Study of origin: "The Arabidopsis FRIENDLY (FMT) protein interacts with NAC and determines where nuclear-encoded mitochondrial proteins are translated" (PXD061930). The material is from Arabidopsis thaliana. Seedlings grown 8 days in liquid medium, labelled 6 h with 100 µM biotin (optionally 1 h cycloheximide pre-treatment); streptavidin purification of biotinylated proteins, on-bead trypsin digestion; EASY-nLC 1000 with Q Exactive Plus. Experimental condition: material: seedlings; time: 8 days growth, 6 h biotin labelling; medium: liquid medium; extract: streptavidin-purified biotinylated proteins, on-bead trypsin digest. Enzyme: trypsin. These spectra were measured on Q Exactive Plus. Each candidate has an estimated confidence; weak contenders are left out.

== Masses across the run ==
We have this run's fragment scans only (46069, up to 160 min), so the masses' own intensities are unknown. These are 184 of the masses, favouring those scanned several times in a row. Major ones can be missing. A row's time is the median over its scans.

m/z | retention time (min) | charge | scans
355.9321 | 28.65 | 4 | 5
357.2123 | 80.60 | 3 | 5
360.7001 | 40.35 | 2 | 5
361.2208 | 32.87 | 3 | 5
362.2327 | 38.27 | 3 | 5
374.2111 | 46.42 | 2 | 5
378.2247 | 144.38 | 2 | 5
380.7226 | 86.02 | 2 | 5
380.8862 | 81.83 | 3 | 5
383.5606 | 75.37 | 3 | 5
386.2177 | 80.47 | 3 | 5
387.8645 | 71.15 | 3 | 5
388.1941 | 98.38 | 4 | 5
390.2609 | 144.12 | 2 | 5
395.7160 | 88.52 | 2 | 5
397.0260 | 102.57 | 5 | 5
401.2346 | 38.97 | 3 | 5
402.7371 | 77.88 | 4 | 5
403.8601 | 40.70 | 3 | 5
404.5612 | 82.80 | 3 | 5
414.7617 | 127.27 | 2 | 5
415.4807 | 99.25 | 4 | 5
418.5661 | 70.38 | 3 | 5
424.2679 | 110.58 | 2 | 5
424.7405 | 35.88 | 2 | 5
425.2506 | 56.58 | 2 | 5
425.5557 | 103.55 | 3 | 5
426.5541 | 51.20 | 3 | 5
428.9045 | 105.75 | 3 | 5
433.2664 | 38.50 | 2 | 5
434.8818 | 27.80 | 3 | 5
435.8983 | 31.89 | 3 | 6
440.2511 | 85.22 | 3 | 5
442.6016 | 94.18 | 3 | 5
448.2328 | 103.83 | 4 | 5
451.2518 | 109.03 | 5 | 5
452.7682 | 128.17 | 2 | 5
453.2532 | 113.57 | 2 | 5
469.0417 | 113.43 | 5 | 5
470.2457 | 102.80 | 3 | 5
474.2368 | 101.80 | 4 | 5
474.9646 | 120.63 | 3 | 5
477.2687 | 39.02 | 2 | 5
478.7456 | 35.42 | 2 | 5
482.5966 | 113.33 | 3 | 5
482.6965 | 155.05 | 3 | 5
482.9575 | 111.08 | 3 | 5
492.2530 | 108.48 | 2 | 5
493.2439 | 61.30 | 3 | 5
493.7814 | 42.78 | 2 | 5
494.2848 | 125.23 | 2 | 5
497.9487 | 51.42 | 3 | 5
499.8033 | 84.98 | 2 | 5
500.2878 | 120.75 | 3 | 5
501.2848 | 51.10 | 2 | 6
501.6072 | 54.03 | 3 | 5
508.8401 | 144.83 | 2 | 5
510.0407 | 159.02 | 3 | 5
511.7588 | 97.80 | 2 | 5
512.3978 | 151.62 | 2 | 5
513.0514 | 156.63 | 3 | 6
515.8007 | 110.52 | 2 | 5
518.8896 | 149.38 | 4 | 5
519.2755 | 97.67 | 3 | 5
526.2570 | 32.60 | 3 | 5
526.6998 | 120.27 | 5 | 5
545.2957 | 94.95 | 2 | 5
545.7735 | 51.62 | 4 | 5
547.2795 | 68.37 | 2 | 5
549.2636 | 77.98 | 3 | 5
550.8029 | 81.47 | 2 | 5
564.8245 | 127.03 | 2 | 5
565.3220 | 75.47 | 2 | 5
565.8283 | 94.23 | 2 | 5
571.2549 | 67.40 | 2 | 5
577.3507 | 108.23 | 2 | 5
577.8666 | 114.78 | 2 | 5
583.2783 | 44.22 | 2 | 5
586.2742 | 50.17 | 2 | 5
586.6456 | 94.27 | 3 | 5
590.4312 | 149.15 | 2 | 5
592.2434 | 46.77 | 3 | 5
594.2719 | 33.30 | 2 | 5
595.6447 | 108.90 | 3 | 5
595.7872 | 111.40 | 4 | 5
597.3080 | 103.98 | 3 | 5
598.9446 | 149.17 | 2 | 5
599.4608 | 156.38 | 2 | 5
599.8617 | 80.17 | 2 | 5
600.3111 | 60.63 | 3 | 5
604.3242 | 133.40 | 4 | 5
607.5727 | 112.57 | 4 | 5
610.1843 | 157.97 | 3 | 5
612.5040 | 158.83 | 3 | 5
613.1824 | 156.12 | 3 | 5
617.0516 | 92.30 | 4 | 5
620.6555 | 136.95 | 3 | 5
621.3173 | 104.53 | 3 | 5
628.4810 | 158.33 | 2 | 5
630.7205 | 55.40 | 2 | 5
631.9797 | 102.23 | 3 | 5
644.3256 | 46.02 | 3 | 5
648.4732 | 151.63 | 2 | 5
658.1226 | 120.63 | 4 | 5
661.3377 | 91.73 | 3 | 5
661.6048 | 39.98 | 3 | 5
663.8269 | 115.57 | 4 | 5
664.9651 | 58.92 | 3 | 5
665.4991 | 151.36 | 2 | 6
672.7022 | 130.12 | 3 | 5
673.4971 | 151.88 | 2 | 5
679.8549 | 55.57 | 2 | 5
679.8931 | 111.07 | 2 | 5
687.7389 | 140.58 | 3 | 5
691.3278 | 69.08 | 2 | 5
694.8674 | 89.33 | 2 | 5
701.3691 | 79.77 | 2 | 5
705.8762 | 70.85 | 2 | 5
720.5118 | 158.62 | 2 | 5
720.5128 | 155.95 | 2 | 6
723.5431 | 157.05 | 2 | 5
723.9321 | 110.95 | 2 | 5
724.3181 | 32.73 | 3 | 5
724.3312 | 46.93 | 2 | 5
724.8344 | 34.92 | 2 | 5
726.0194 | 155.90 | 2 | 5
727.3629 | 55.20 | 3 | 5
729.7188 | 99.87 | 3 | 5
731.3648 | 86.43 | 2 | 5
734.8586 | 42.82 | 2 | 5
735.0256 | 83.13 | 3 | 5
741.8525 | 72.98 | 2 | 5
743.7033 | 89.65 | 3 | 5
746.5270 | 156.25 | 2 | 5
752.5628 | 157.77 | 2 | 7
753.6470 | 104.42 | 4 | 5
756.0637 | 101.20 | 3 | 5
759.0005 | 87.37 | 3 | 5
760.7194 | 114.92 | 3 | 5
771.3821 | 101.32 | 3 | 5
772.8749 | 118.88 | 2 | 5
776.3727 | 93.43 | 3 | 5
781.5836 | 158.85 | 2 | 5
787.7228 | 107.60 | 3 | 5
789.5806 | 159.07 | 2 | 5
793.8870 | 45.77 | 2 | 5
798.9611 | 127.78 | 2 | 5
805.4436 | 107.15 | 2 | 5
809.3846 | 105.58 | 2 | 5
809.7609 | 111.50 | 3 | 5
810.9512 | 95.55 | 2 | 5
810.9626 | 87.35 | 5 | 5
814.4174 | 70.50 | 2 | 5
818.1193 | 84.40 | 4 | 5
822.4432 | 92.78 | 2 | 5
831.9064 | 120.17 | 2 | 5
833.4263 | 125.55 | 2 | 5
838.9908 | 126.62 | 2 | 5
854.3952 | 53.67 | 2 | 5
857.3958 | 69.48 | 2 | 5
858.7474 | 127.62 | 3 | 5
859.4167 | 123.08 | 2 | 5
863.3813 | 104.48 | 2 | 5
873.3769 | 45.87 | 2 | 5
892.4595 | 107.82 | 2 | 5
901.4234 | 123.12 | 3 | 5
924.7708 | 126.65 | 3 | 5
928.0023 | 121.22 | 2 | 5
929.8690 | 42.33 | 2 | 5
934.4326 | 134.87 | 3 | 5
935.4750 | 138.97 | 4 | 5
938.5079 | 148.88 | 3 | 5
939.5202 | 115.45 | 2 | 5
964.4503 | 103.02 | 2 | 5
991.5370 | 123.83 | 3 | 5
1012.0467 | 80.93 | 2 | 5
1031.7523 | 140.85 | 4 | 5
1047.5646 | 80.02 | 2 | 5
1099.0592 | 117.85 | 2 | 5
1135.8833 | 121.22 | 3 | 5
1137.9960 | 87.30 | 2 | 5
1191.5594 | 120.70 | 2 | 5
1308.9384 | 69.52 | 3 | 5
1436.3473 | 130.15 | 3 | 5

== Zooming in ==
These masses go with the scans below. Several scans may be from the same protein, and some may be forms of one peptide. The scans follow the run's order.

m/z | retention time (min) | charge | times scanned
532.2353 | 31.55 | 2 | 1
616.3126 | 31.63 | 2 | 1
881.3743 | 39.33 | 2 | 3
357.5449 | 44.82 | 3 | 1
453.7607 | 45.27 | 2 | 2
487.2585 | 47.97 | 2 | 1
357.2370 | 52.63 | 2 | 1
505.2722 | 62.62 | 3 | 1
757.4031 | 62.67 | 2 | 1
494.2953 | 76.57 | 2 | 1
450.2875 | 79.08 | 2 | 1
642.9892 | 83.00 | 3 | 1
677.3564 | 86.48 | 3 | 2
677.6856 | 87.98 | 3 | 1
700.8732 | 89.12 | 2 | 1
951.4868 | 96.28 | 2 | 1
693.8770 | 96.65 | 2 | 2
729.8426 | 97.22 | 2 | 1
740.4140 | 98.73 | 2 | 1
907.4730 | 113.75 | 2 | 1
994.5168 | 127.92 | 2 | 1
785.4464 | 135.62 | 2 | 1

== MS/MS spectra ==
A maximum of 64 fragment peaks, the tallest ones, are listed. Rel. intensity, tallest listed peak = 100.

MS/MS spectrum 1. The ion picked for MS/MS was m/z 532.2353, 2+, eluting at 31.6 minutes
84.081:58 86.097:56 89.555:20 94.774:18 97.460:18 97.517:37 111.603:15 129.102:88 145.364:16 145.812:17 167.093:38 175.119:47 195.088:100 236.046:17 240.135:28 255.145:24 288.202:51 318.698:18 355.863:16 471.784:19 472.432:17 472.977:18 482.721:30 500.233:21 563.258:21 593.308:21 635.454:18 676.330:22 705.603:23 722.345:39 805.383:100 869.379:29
Interpretation: GHM[Oxidation]EFSSPR, 0.99
Peak assignments: a2 at 167.093 | y1 at 175.119 | b2 at 195.088 | y2-17 at 255.145 | precursor-64^2+ at 500.233 | y5 at 593.308 | y6 at 722.345 | y7-64 at 805.383 | y7 at 869.379

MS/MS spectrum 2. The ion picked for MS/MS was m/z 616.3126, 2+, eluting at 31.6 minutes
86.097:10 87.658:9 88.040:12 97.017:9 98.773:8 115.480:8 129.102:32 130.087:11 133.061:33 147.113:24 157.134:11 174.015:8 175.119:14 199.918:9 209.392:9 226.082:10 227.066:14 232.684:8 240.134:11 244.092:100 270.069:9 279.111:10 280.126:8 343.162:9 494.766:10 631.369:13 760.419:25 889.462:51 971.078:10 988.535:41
Interpretation: DQVEEEKGGLK, 0.99
Peak assignments: immonium L/I at 86.097 | a1 at 88.040 | y1-18 at 129.102 | y1-17 at 130.087 | y1 at 147.113 | b2-18 at 226.082 | b2-17 at 227.066 | b2 at 244.092 | b3 at 343.162 | y9^2+ at 494.766 | y6 at 631.369 | y7 at 760.419 | y8 at 889.462 | y9 at 988.535

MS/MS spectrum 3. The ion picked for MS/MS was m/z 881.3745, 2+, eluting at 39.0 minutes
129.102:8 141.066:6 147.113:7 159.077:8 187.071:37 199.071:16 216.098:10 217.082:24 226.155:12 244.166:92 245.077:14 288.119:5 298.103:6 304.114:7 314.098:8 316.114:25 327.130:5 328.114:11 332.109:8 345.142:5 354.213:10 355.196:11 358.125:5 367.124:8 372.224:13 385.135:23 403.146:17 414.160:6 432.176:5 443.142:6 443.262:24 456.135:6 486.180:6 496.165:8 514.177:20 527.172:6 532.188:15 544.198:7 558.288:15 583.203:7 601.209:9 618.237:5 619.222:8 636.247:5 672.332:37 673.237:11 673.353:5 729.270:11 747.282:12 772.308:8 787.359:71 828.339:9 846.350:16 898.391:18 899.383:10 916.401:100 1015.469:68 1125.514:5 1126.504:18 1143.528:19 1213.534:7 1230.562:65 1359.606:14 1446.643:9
Interpretation: unassigned
A peptide near this m/z would explain some peaks: ADESESQVENNDAQPK (2+, m/z 880.88): y1 at 147.113 | b2 at 187.071 | y2 at 244.166 | b3 at 316.114 | y3 at 372.224 | b4 at 403.146 | y4 at 443.262 | b5 at 532.188 | y5 at 558.288 | b6 at 619.222 | y6 at 672.332 | b7 at 747.282 | b8 at 846.350

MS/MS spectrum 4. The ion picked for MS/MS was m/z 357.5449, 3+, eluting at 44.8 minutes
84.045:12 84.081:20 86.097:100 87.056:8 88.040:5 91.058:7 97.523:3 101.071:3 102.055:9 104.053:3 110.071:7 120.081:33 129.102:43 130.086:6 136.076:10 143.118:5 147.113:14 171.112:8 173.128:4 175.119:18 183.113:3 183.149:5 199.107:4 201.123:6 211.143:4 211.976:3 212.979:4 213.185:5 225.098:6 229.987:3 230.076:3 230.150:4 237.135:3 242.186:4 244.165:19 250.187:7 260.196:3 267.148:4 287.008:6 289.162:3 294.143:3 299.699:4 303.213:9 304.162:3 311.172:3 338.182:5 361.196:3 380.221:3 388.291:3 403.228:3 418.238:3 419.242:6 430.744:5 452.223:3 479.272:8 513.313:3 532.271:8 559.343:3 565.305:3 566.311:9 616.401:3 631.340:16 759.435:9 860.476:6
Interpretation: IPTKVEVER, 0.99
Peak assignments: immonium E-18 at 84.045 | immonium K-17 at 84.081 | immonium L/I at 86.097 | immonium E at 102.055 | y1 at 175.119 | a2 at 183.149 | b2 at 211.143 | y2 at 304.162 | y6^2+ at 380.221 | y3 at 403.228 | y7^2+ at 430.744 | y8^2+ at 479.272 | y4 at 532.271 | y5 at 631.340 | y6 at 759.435 | y7 at 860.476

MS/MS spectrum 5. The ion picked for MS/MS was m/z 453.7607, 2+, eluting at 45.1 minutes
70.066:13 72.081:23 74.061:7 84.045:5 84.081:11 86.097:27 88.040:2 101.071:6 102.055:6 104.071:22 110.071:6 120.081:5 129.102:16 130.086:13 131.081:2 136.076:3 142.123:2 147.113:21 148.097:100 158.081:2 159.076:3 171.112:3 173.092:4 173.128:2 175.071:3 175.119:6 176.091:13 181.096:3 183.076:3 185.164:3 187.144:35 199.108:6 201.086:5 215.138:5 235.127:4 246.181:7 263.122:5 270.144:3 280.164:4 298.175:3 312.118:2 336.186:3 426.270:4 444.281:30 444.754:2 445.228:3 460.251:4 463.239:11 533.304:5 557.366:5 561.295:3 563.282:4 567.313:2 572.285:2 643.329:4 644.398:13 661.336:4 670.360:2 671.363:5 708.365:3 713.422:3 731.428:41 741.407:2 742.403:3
Interpretation: MAFLPSLK, 0.90
Peak assignments: immonium P at 70.066 | immonium K-17 at 84.081 | immonium L/I at 86.097 | immonium F at 120.081 | y1-18 at 129.102 | y1-17 at 130.086 | y1 at 147.113 | int. LPS-18 at 280.164 | int. LPS at 298.175 | y4-18 at 426.270 | y4 at 444.281 | precursor-18^2+ at 444.754 | b4-18 at 445.228 | b4 at 463.239 | y5 at 557.366 | b7-18 at 742.403

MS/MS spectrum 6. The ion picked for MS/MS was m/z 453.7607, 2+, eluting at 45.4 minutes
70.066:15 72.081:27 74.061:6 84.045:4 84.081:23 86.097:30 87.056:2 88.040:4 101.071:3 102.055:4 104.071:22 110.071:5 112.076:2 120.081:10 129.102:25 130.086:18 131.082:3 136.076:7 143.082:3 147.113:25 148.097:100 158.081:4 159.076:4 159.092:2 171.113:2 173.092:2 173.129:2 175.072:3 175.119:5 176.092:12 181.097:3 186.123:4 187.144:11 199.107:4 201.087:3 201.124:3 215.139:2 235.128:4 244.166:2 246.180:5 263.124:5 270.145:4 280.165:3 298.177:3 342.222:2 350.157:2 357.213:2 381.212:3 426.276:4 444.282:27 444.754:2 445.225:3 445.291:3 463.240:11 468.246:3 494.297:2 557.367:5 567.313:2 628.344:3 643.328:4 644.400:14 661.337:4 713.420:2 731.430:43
Same precursor as scan 5 and at about the same time. Recurring here: that scan's b4, y1, y4 and y5.
Interpretation: MAFLPSLK, 0.85
Peak assignments: immonium P at 70.066 | immonium K-17 at 84.081 | immonium L/I at 86.097 | immonium F at 120.081 | y1-18 at 129.102 | y1-17 at 130.086 | y1 at 147.113 | int. LPS-18 at 280.165 | int. LPS at 298.177 | b3 at 350.157 | y4-18 at 426.276 | y4 at 444.282 | precursor-18^2+ at 444.754 | b4-18 at 445.225 | b4 at 463.240 | y5 at 557.367

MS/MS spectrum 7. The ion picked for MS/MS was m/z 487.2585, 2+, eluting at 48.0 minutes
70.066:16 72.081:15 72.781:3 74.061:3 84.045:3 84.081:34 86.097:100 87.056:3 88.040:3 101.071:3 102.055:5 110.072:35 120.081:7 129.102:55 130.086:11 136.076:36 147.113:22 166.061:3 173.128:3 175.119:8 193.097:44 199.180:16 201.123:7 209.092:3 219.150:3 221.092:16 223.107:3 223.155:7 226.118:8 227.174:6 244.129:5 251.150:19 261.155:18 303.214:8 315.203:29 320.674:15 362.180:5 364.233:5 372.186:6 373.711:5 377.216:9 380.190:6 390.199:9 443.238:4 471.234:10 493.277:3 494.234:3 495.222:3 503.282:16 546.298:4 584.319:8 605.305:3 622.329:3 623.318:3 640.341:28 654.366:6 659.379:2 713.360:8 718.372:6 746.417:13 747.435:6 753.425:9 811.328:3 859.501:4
Interpretation: GYIHLENK, 0.99
Peak assignments: immonium E-18 at 84.045 | immonium K-17 at 84.081 | immonium L/I at 86.097 | immonium N at 87.056 | immonium E at 102.055 | immonium H at 110.072 | y1-18 at 129.102 | y1-17 at 130.086 | immonium Y at 136.076 | y1 at 147.113 | a2 at 193.097 | b2 at 221.092 | int. IH-28 at 223.155 | y2-17 at 244.129 | int. IH at 251.150 | y2 at 261.155 | y5^2+ at 320.674 | int. HLE-18 at 362.180 | int. IHL at 364.233 | y3-18 at 372.186 | y6^2+ at 377.216 | int. HLE at 380.190 | y3 at 390.199 | a4 at 443.238 | b4 at 471.234 | int. IHLE at 493.277 | int. HLEN at 494.234 | y4 at 503.282 | b5 at 584.319 | y5-18 at 622.329 | y5-17 at 623.318 | y5 at 640.341 | b6 at 713.360 | y6 at 753.425

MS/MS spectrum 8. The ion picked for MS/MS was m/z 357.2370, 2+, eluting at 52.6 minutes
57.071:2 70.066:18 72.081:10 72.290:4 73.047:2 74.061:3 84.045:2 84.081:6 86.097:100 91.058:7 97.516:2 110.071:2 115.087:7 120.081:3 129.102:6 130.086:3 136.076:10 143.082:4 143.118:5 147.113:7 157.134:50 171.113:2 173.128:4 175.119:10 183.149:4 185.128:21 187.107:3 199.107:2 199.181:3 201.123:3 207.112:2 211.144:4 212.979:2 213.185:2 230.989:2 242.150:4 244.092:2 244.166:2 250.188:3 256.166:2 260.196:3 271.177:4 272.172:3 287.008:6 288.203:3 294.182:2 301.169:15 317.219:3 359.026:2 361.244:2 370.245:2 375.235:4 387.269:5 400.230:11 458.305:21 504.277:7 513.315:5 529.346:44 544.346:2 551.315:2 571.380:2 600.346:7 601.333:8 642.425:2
Interpretation: ALAAVIR, 0.99
Peak assignments: immonium V at 72.081 | immonium L/I at 86.097 | int. AA-28 at 115.087 | int. AA at 143.082 | int. AV-28 at 143.118 | a2 at 157.134 | int. AV at 171.113 | y1 at 175.119 | b2 at 185.128 | int. AAV at 242.150 | b3 at 256.166 | y2-17 at 271.177 | y2 at 288.203 | y3-17 at 370.245 | y3 at 387.269 | y4 at 458.305 | y5 at 529.346 | y6 at 642.425

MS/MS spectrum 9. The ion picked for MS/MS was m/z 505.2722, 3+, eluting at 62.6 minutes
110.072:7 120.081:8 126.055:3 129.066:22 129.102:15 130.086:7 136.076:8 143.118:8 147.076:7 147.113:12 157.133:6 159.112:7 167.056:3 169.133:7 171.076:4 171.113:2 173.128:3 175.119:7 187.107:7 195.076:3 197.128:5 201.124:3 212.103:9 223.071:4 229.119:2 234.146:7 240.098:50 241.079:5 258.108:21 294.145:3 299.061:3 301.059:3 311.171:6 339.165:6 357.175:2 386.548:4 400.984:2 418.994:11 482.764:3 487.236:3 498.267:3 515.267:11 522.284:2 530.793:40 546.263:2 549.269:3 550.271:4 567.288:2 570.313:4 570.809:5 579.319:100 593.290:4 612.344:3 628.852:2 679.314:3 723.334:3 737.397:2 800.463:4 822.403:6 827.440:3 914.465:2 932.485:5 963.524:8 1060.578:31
Interpretation: EQVPPYERPALSK, 0.99
Peak assignments: y1-18 at 129.102 | y1-17 at 130.086 | immonium Y at 136.076 | y1 at 147.113 | int. VP-28 at 169.133 | int. VP at 197.128 | y4-17^2+ at 201.124 | y2 at 234.146 | b2-18 at 240.098 | b2-17 at 241.079 | b2 at 258.108 | b3-18 at 339.165 | b3 at 357.175 | y10^3+ at 386.548 | y9-17^2+ at 522.284 | y9^2+ at 530.793 | int. PYER at 546.263 | y10-18^2+ at 570.313 | y10-17^2+ at 570.809 | y10^2+ at 579.319 | y11^2+ at 628.852 | y7 at 800.463 | y8 at 963.524 | y9 at 1060.578

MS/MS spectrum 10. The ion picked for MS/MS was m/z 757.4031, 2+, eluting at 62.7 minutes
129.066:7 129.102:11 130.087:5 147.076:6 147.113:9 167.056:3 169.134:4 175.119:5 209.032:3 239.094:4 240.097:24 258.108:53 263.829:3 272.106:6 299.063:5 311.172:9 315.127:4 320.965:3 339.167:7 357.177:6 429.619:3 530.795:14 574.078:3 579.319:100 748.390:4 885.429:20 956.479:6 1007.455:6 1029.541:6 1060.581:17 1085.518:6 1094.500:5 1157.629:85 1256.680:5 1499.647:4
The same neutral mass as scan 9, at another charge and at about the same time. Recurring here: scan 9's b2, b3, y1, y9, y9^2+ and y10^2+.
Interpretation: EQVPPYERPALSK, 0.90
Peak assignments: y1-18 at 129.102 | y1-17 at 130.087 | y1 at 147.113 | b2-18 at 240.097 | b2 at 258.108 | b3-18 at 339.167 | b3 at 357.177 | y9^2+ at 530.795 | y10^2+ at 579.319 | precursor-18^2+ at 748.390 | y9 at 1060.581 | y10 at 1157.629

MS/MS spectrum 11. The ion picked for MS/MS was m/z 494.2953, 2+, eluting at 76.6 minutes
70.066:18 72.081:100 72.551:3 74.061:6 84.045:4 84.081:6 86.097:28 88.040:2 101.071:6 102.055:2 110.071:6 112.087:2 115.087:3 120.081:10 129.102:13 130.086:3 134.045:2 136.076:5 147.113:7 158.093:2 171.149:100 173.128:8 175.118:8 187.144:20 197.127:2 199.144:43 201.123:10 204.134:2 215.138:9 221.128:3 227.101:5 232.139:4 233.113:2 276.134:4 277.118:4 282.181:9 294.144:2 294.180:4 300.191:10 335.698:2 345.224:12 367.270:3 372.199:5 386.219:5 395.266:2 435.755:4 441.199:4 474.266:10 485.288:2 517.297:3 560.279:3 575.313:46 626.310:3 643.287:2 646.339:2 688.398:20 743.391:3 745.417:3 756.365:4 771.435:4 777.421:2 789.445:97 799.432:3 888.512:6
Interpretation: VVTLTEIGR, 0.99
Peak assignments: immonium V at 72.081 | immonium T at 74.061 | immonium E-18 at 84.045 | immonium L/I at 86.097 | immonium E at 102.055 | immonium R-17 at 112.087 | y1-17 at 158.093 | a2 at 171.149 | int. VT-28 at 173.128 | y1 at 175.118 | int. TL-28 at 187.144 | int. TL-18 at 197.127 | b2 at 199.144 | int. VT at 201.123 | int. TL at 215.138 | y2 at 232.139 | b3-18 at 282.181 | b3 at 300.191 | y6-18^2+ at 335.698 | y3 at 345.224 | y7-18^2+ at 386.219 | b4-18 at 395.266 | y8-18^2+ at 435.755 | y4 at 474.266 | precursor-18^2+ at 485.288 | y5 at 575.313 | y6 at 688.398 | y7-18 at 771.435 | y7 at 789.445 | y8 at 888.512
Further peaks fit a co-eluting peptide: GKPEVDLPEAEIGK (3+, m/z 494.60): y1 at 147.113 | y2 at 204.134 | y5 at 517.297 | b6 at 626.310 | y6 at 646.339 | y7 at 743.391

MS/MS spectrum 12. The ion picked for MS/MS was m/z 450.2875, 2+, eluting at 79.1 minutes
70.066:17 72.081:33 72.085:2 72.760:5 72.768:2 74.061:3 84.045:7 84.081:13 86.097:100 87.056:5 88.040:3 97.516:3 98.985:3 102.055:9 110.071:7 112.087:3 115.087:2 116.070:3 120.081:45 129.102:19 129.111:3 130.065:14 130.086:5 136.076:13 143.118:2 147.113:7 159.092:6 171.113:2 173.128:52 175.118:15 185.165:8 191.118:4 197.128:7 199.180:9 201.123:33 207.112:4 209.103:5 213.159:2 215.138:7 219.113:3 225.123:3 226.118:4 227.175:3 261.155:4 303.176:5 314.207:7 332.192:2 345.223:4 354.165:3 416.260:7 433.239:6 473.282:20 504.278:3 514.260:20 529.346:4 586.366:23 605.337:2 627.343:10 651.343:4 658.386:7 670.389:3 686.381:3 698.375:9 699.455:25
Interpretation: SLLIQAVR, 0.95
Peak assignments: immonium V at 72.081 | immonium Q-17 at 84.045 | immonium L/I at 86.097 | immonium R-17 at 112.087 | int. AV-28 at 143.118 | int. AV at 171.113 | a2 at 173.128 | y1 at 175.118 | int. LL-28 at 199.180 | b2 at 201.123 | int. LL at 227.175 | b3 at 314.207 | y3 at 345.223 | y4 at 473.282 | y5 at 586.366 | y6 at 699.455

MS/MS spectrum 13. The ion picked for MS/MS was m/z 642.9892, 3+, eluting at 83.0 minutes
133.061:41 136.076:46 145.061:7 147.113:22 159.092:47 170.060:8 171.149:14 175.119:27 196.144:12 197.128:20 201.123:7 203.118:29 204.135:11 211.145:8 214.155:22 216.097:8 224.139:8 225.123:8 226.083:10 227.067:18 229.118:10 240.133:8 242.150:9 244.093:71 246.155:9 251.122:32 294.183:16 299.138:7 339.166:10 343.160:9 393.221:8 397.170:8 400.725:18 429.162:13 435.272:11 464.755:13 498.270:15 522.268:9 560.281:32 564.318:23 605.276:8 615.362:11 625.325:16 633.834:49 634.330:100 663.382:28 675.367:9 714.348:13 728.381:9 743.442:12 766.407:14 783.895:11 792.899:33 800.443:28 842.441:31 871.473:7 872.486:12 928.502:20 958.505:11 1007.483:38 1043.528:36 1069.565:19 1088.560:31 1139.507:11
Against scan 2, this peptide measures about 695.34 Da heavier. Recurring here: that scan's b2, b3 and y1.
Interpretation: DQVEEEKGGLKTDGFFK, 0.99
Peak assignments: y1 at 147.113 | a2 at 216.097 | b2-18 at 226.083 | b2-17 at 227.067 | b2 at 244.093 | y2 at 294.183 | b3 at 343.160 | y4 at 498.270 | y6 at 714.348 | y13^2+ at 728.381 | y14-18^2+ at 783.895 | y14^2+ at 792.899 | y7 at 842.441 | y10 at 1069.565

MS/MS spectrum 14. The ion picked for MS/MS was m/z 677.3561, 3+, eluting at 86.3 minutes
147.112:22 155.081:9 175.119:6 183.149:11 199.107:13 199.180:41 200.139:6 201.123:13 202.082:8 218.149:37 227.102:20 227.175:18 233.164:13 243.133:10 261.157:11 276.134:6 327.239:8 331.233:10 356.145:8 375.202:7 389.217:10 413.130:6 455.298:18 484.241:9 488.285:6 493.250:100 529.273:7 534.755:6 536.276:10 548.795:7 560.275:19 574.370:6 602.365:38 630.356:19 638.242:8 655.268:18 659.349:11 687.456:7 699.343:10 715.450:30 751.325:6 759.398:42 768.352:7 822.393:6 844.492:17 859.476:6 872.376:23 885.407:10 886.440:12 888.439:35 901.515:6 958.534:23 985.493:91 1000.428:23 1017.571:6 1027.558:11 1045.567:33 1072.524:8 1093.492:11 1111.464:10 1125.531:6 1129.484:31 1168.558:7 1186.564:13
Interpretation: KVVGAFLEGGSPEENNAIAK, 0.99
Peak assignments: y1 at 147.112 | int. PE-28 at 199.107 | y2-18 at 200.139 | y2-17 at 201.123 | int. GGS at 202.082 | y2 at 218.149 | int. PE at 227.102 | int. FL-28 at 233.164 | int. LE at 243.133 | int. FL at 261.157 | int. GAF at 276.134 | b3 at 327.239 | y3 at 331.233 | int. PEE at 356.145 | int. VGAF at 375.202 | int. GAFL at 389.217 | b5 at 455.298 | y9-18^2+ at 484.241 | y9^2+ at 493.250 | a6 at 574.370 | b6 at 602.365 | y6 at 630.356 | int. PEENNA at 655.268 | a7 at 687.456 | b7 at 715.450 | y7 at 759.398 | b8 at 844.492 | y8 at 888.439 | b9 at 901.515 | b10 at 958.534 | y9 at 985.493 | a11 at 1017.571 | b11-18 at 1027.558 | b11 at 1045.567 | y10 at 1072.524 | y12-18 at 1168.558 | y12 at 1186.564

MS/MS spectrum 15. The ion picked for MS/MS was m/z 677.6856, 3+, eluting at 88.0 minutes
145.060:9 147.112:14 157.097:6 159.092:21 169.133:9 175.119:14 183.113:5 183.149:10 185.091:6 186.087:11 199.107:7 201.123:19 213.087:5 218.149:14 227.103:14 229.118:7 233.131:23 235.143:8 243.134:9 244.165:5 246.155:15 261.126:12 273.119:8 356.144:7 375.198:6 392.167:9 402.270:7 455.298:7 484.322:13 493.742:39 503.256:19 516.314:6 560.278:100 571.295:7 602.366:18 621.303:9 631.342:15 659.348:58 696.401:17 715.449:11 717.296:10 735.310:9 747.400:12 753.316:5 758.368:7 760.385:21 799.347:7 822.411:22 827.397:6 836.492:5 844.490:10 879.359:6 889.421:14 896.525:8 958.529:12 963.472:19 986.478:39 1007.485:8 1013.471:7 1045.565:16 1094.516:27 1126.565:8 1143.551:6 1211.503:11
Relative to scan 14, the neutral mass is about 0.99 Da heavier. Shared peaks include scan 14's b5, b6, b7, b8, b10, b11, y1 and y2. Moved by the same mass, divided by the ion's charge: scan 14's y6 to 631.342, y7 to 760.385, y8 to 889.421, y9 to 986.478, y9^2+ to 493.742.
Interpretation: KVVGAFLEGGSPEEN[Deamidated]NAIAK, 0.95
Peak assignments: y1 at 147.112 | y2-17 at 201.123 | y2 at 218.149 | int. PEE at 356.144 | y4 at 402.270 | b5 at 455.298 | y9^2+ at 493.742 | y5 at 516.314 | b6 at 602.366 | y6 at 631.342 | b7 at 715.449 | b15^2+ at 758.368 | y7 at 760.385 | b8 at 844.490 | y8 at 889.421 | b10 at 958.529 | y9 at 986.478 | b11 at 1045.565

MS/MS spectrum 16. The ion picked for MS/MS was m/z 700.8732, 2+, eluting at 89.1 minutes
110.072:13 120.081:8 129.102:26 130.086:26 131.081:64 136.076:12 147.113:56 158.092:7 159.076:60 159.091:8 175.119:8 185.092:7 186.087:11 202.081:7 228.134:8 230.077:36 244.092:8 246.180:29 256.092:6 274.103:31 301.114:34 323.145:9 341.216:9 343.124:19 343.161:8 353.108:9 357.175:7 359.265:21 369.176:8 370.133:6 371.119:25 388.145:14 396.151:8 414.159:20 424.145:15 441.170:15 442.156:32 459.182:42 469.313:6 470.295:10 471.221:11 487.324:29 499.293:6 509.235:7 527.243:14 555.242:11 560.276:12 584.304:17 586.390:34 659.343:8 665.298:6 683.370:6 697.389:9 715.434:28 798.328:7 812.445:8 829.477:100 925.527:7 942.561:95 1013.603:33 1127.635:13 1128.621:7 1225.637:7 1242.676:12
Interpretation: SADNALNEVQLVK, 0.99
Peak assignments: y1-18 at 129.102 | y1-17 at 130.086 | a2 at 131.081 | y1 at 147.113 | int. NA-28 at 158.092 | b2 at 159.076 | int. NA at 186.087 | int. DN-28 at 202.081 | int. LN at 228.134 | int. DN at 230.077 | int. NE at 244.092 | y2 at 246.180 | b3-18 at 256.092 | b3 at 274.103 | int. ADN at 301.114 | int. VQL at 341.216 | int. NEV at 343.161 | int. LNE at 357.175 | y3 at 359.265 | b4-18 at 370.133 | b4-17 at 371.119 | b4 at 388.145 | b5-18 at 441.170 | b5-17 at 442.156 | b5 at 459.182 | y4-18 at 469.313 | y4-17 at 470.295 | int. NEVQ at 471.221 | y4 at 487.324 | b6-17 at 555.242 | y5 at 586.390 | y6 at 715.434 | b8-17 at 798.328 | y7-17 at 812.445 | y7 at 829.477 | y8-17 at 925.527 | y8 at 942.561 | y9 at 1013.603 | y10 at 1127.635 | y11-17 at 1225.637 | y11 at 1242.676

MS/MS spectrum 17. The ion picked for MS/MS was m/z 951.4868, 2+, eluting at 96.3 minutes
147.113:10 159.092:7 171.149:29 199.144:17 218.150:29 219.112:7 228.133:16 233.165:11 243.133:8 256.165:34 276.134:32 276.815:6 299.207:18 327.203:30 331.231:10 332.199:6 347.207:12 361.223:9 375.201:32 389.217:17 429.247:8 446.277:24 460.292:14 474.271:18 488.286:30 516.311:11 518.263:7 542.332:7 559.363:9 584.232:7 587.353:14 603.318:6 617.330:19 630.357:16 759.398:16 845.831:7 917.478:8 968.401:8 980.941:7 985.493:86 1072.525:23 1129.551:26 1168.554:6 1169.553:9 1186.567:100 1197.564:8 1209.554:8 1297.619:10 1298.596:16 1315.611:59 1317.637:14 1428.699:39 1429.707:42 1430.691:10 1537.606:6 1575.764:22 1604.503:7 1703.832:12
Against scan 14, this peptide measures about 128.09 Da lighter. Recurring here: that scan's y1, y2, y3, y6, y7, y9, y10 and y12. Shifted by that mass: scan 14's b5 to 327.203 (b4 here), b6 to 474.271 (b5 here), b7 to 587.353 (b6 here), b11 to 917.478 (b10 here).
Interpretation: VVGAFLEGGSPEENNAIAK, 0.99
Peak assignments: y1 at 147.113 | a2 at 171.149 | b2 at 199.144 | y2 at 218.150 | int. AF at 219.112 | int. VGA at 228.133 | int. LE at 243.133 | b3 at 256.165 | int. GAF at 276.134 | a4 at 299.207 | b4 at 327.203 | y3 at 331.231 | int. AFL at 332.199 | int. VGAF at 375.201 | int. GAFL at 389.217 | a5 at 446.277 | b5 at 474.271 | y5 at 516.311 | a6 at 559.363 | int. PEENN at 584.232 | b6 at 587.353 | y6 at 630.357 | y7 at 759.398 | b10 at 917.478 | y9 at 985.493 | y10 at 1072.525 | y11 at 1129.551 | y12-18 at 1168.554 | y12-17 at 1169.553 | y12 at 1186.567 | y13-17 at 1298.596 | y13 at 1315.611 | y14 at 1428.699 | y14 isotope at 1429.707 | y15 at 1575.764 | y17 at 1703.832

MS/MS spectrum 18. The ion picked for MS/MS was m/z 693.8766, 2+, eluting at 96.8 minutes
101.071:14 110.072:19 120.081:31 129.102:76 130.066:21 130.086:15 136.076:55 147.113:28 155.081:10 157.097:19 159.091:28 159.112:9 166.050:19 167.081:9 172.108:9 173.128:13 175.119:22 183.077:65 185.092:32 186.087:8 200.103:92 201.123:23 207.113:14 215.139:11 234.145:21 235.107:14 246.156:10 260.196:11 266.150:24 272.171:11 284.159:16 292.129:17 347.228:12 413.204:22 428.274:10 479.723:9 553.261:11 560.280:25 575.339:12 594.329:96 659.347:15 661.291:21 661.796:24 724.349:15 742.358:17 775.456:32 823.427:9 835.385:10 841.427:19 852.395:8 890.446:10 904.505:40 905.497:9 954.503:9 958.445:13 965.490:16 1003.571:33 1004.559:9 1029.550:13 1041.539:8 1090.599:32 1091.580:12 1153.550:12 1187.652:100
Interpretation: AQPSVESLEVLSK, 0.99
Peak assignments: immonium Q at 101.071 | y1-18 at 129.102 | y1-17 at 130.086 | y1 at 147.113 | int. PS-28 at 157.097 | int. PS-18 at 167.081 | a2 at 172.108 | int. SL-28 at 173.128 | b2-17 at 183.077 | int. PS at 185.092 | b2 at 200.103 | int. SL at 201.123 | y2 at 234.145 | int. PSV-18 at 266.150 | int. PSV at 284.159 | y3 at 347.228 | int. PSVE at 413.204 | y5 at 575.339 | y11^2+ at 594.329 | y7 at 775.456 | y8 at 904.505 | y9 at 1003.571 | y10 at 1090.599 | y11 at 1187.652

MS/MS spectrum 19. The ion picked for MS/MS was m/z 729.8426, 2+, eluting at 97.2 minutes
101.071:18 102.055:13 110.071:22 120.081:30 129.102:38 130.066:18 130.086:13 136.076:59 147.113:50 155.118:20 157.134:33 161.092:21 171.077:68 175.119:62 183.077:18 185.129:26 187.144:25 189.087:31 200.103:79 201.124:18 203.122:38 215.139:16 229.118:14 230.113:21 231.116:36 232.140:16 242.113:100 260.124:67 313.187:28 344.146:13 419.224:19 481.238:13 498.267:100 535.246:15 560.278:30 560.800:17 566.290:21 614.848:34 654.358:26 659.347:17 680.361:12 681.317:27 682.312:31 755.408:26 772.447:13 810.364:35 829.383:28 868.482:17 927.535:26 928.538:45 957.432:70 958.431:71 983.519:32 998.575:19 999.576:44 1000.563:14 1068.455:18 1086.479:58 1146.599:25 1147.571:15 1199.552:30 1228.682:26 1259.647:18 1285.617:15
Interpretation: TSALEFEDFNSAK, 0.99
Peak assignments: immonium E at 102.055 | immonium F at 120.081 | y1-18 at 129.102 | y1-17 at 130.086 | y1 at 147.113 | a2 at 161.092 | b2-18 at 171.077 | b2 at 189.087 | y2-17 at 201.124 | b3-18 at 242.113 | b3 at 260.124 | y4 at 419.224 | y5 at 566.290 | y6 at 681.317 | y7 at 810.364 | y8 at 957.432 | y8 isotope at 958.431 | y9-18 at 1068.455 | y9 at 1086.479 | y10 at 1199.552

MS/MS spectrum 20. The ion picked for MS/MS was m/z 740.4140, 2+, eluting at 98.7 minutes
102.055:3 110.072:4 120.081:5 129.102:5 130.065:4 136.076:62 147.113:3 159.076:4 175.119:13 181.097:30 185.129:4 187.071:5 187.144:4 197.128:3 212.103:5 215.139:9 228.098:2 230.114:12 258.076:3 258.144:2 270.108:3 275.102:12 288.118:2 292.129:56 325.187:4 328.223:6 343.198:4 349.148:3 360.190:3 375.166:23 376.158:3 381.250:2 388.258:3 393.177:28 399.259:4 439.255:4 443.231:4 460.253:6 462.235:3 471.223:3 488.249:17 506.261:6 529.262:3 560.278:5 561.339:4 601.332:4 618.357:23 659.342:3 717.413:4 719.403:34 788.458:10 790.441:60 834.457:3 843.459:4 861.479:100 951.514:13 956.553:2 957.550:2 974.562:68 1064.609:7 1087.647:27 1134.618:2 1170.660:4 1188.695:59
Interpretation: YQTLLAATGSSVIR, 0.99
Peak assignments: immonium Y at 136.076 | int. TG at 159.076 | y1 at 175.119 | int. LA at 185.129 | int. TL-28 at 187.144 | int. TL-18 at 197.128 | int. QT-18 at 212.103 | int. TL at 215.139 | int. QT at 230.114 | b2-17 at 275.102 | b2 at 292.129 | int. QTL-18 at 325.187 | int. TLL at 328.223 | int. QTL at 343.198 | b3-18 at 375.166 | b3 at 393.177 | int. TLLA at 399.259 | b4-18 at 488.249 | b4 at 506.261 | y5 at 561.339 | b5-18 at 601.332 | y6 at 618.357 | y7 at 719.403 | y8 at 790.441 | y9 at 861.479 | y10-18 at 956.553 | y10-18 isotope at 957.550 | y10 at 974.562 | y11 at 1087.647 | y12 at 1188.695
Further peaks fit a co-eluting peptide: GETQLYATIDLQK (2+, m/z 740.39): y1 at 147.113 | b2 at 187.071 | b3 at 288.118 | y3 at 388.258 | b5 at 529.262 | y6 at 717.413 | y8 at 951.514

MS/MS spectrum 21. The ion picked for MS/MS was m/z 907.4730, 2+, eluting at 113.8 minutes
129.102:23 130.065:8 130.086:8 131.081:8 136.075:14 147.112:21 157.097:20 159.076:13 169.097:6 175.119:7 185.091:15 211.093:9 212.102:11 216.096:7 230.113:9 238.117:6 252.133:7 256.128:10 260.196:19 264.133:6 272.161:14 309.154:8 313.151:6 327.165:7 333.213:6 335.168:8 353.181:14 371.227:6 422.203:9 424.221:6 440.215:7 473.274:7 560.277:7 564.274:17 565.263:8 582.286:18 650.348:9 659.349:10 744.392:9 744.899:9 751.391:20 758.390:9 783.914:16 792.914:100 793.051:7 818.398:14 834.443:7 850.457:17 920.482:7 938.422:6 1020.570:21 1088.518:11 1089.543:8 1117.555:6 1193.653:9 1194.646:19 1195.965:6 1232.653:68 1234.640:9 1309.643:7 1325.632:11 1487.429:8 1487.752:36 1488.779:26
Interpretation: AASPPGTPDGLVTNFEIK, 0.99
Peak assignments: y1-18 at 129.102 | y1-17 at 130.086 | int. AS-28 at 131.081 | y1 at 147.112 | int. SP-28 at 157.097 | int. AS at 159.076 | int. SP at 185.091 | b3-18 at 212.102 | int. TN at 216.096 | b3 at 230.113 | int. ASP-18 at 238.117 | int. PPG at 252.133 | int. ASP at 256.128 | y2 at 260.196 | b4-18 at 309.154 | b4 at 327.165 | int. ASPP at 353.181 | y3-18 at 371.227 | b5 at 424.221 | b7-18 at 564.274 | int. PPGTPD at 565.263 | b7 at 582.286 | y5 at 650.348 | y14^2+ at 744.392 | y14^2+ isotope at 744.899 | y6 at 751.391 | y15-18^2+ at 783.914 | y15^2+ at 792.914 | y7 at 850.457 | y9 at 1020.570 | y11 at 1232.653

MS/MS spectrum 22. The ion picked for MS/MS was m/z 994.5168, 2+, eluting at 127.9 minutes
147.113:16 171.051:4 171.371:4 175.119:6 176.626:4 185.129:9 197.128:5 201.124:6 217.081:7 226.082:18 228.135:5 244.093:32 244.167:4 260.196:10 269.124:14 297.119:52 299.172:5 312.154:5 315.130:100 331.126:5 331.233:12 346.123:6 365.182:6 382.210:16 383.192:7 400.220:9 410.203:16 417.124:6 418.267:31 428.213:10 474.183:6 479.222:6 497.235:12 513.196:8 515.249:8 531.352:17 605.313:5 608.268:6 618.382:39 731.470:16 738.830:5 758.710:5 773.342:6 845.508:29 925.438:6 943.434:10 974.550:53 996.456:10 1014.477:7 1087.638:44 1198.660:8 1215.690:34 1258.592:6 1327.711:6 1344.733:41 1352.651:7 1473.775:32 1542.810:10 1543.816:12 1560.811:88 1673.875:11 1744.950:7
Interpretation: ENALSEEQLENLSLSAIK, 0.99
Peak assignments: y1 at 147.113 | int. AL at 185.129 | int. LS at 201.124 | int. SE at 217.081 | b2-18 at 226.082 | int. NL at 228.135 | b2 at 244.093 | y2 at 260.196 | b3-18 at 297.119 | int. NAL at 299.172 | b3 at 315.130 | y3 at 331.233 | int. SEE at 346.123 | a4 at 400.220 | b4-18 at 410.203 | y4 at 418.267 | b4 at 428.213 | int. SEEQ at 474.183 | b5-18 at 497.235 | b5 at 515.249 | y5 at 531.352 | y6 at 618.382 | y7 at 731.470 | b7 at 773.342 | y8 at 845.508 | y9 at 974.550 | b9-18 at 996.456 | b9 at 1014.477 | y10 at 1087.638 | y11-17 at 1198.660 | y11 at 1215.690 | y12-17 at 1327.711 | y12 at 1344.733 | b12-18 at 1352.651 | y13 at 1473.775 | y14-18 at 1542.810 | y14-18 isotope at 1543.816 | y14 at 1560.811 | y15 at 1673.875 | y16 at 1744.950

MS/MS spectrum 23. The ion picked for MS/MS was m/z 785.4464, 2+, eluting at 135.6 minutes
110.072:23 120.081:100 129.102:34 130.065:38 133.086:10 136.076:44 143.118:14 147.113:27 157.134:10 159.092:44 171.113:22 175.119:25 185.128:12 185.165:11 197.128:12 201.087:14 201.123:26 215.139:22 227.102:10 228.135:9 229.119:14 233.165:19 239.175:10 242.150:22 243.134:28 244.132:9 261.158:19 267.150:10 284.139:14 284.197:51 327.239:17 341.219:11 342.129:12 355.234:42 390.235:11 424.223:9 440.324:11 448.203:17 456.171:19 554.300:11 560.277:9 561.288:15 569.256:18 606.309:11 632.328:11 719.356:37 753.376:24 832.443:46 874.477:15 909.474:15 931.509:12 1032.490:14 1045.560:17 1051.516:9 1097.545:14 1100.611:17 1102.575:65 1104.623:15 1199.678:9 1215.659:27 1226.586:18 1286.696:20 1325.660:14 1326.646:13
Interpretation: GLLALGNVISALGDEK, 0.99
Peak assignments: y1-18 at 129.102 | a2 at 143.118 | y1 at 147.113 | b2 at 171.113 | int. ALG at 242.150 | b3 at 284.197 | a4 at 327.239 | b4 at 355.234 | y4 at 448.203 | y5 at 561.288 | y6 at 632.328 | y7 at 719.356 | y8 at 832.443 | y9 at 931.509 | y10 at 1045.560 | y11 at 1102.575 | y12 at 1215.659 | y13 at 1286.696

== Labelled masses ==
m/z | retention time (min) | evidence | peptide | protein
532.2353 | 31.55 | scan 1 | GHM[Oxidation]EFSSPR | EIF4G
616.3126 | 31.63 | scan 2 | DQVEEEKGGLK | MDAR2
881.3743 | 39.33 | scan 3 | unknown | -
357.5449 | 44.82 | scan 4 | IPTKVEVER | a variant or close relative of Translation initiation factor eIF2B subunit alpha (A0A1P8AT59)
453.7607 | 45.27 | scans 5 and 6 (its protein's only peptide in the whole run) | MAFLPSLK | FBD domain-containing protein (A0A654FFV3) (rests on one peptide)
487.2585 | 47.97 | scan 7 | GYIHLENK | MDAR2
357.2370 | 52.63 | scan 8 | ALAAVIR | Translation initiation factor eIF2B subunit alpha (A0A1P8AT59)
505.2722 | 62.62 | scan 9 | EQVPPYERPALSK | MDAR2
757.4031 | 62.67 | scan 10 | EQVPPYERPALSK | MDAR2
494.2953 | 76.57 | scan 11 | VVTLTEIGR | EIF4G
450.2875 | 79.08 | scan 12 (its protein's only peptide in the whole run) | SLLIQAVR | Hydroxyproline-rich glycoprotein family protein (Q9LW19) (rests on one peptide)
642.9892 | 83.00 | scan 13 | DQVEEEKGGLKTDGFFK | MDAR2
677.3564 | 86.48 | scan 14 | KVVGAFLEGGSPEENNAIAK | MDAR2
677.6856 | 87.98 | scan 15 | KVVGAFLEGGSPEEN[Deamidated]NAIAK | MDAR2
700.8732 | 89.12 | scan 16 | SADNALNEVQLVK | EIF4G
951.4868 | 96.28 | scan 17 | VVGAFLEGGSPEENNAIAK | MDAR2
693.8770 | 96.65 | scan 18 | AQPSVESLEVLSK | MDAR2
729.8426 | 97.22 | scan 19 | TSALEFEDFNSAK | Translation initiation factor eIF2B subunit alpha (A0A1P8AT59)
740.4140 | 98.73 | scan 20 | YQTLLAATGSSVIR | MDAR2
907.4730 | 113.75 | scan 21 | AASPPGTPDGLVTNFEIK | hypothetical protein (A0A7G2EWY9)
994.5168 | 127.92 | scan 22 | ENALSEEQLENLSLSAIK | EIF4G
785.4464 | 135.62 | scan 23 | GLLALGNVISALGDEK | KIN4C (or a close relative)

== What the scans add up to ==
- Scans 1, 11, 16 and 22: 4 peptides of Eukaryotic translation initiation factor 4G (EIF4G, Q76E23). These scans cover residues 1363-1371, 1532-1549, 1605-1617 and 1652-1660 of its 1727 residues.
- Scans 2, 7, 9, 10, 13, 14, 15, 17, 18 and 20: 8 peptides of Monodehydroascorbate reductase 2 (MDAR2, Q93WJ8). These scans cover residues 41-61, 116-129, 271-287, 391-410 and 414-426 of its 435 residues.
- Scans 4, 8 and 19: 3 peptides of Translation initiation factor eIF2B subunit alpha (At1g53900, A0A1P8AT59) or of its close relatives.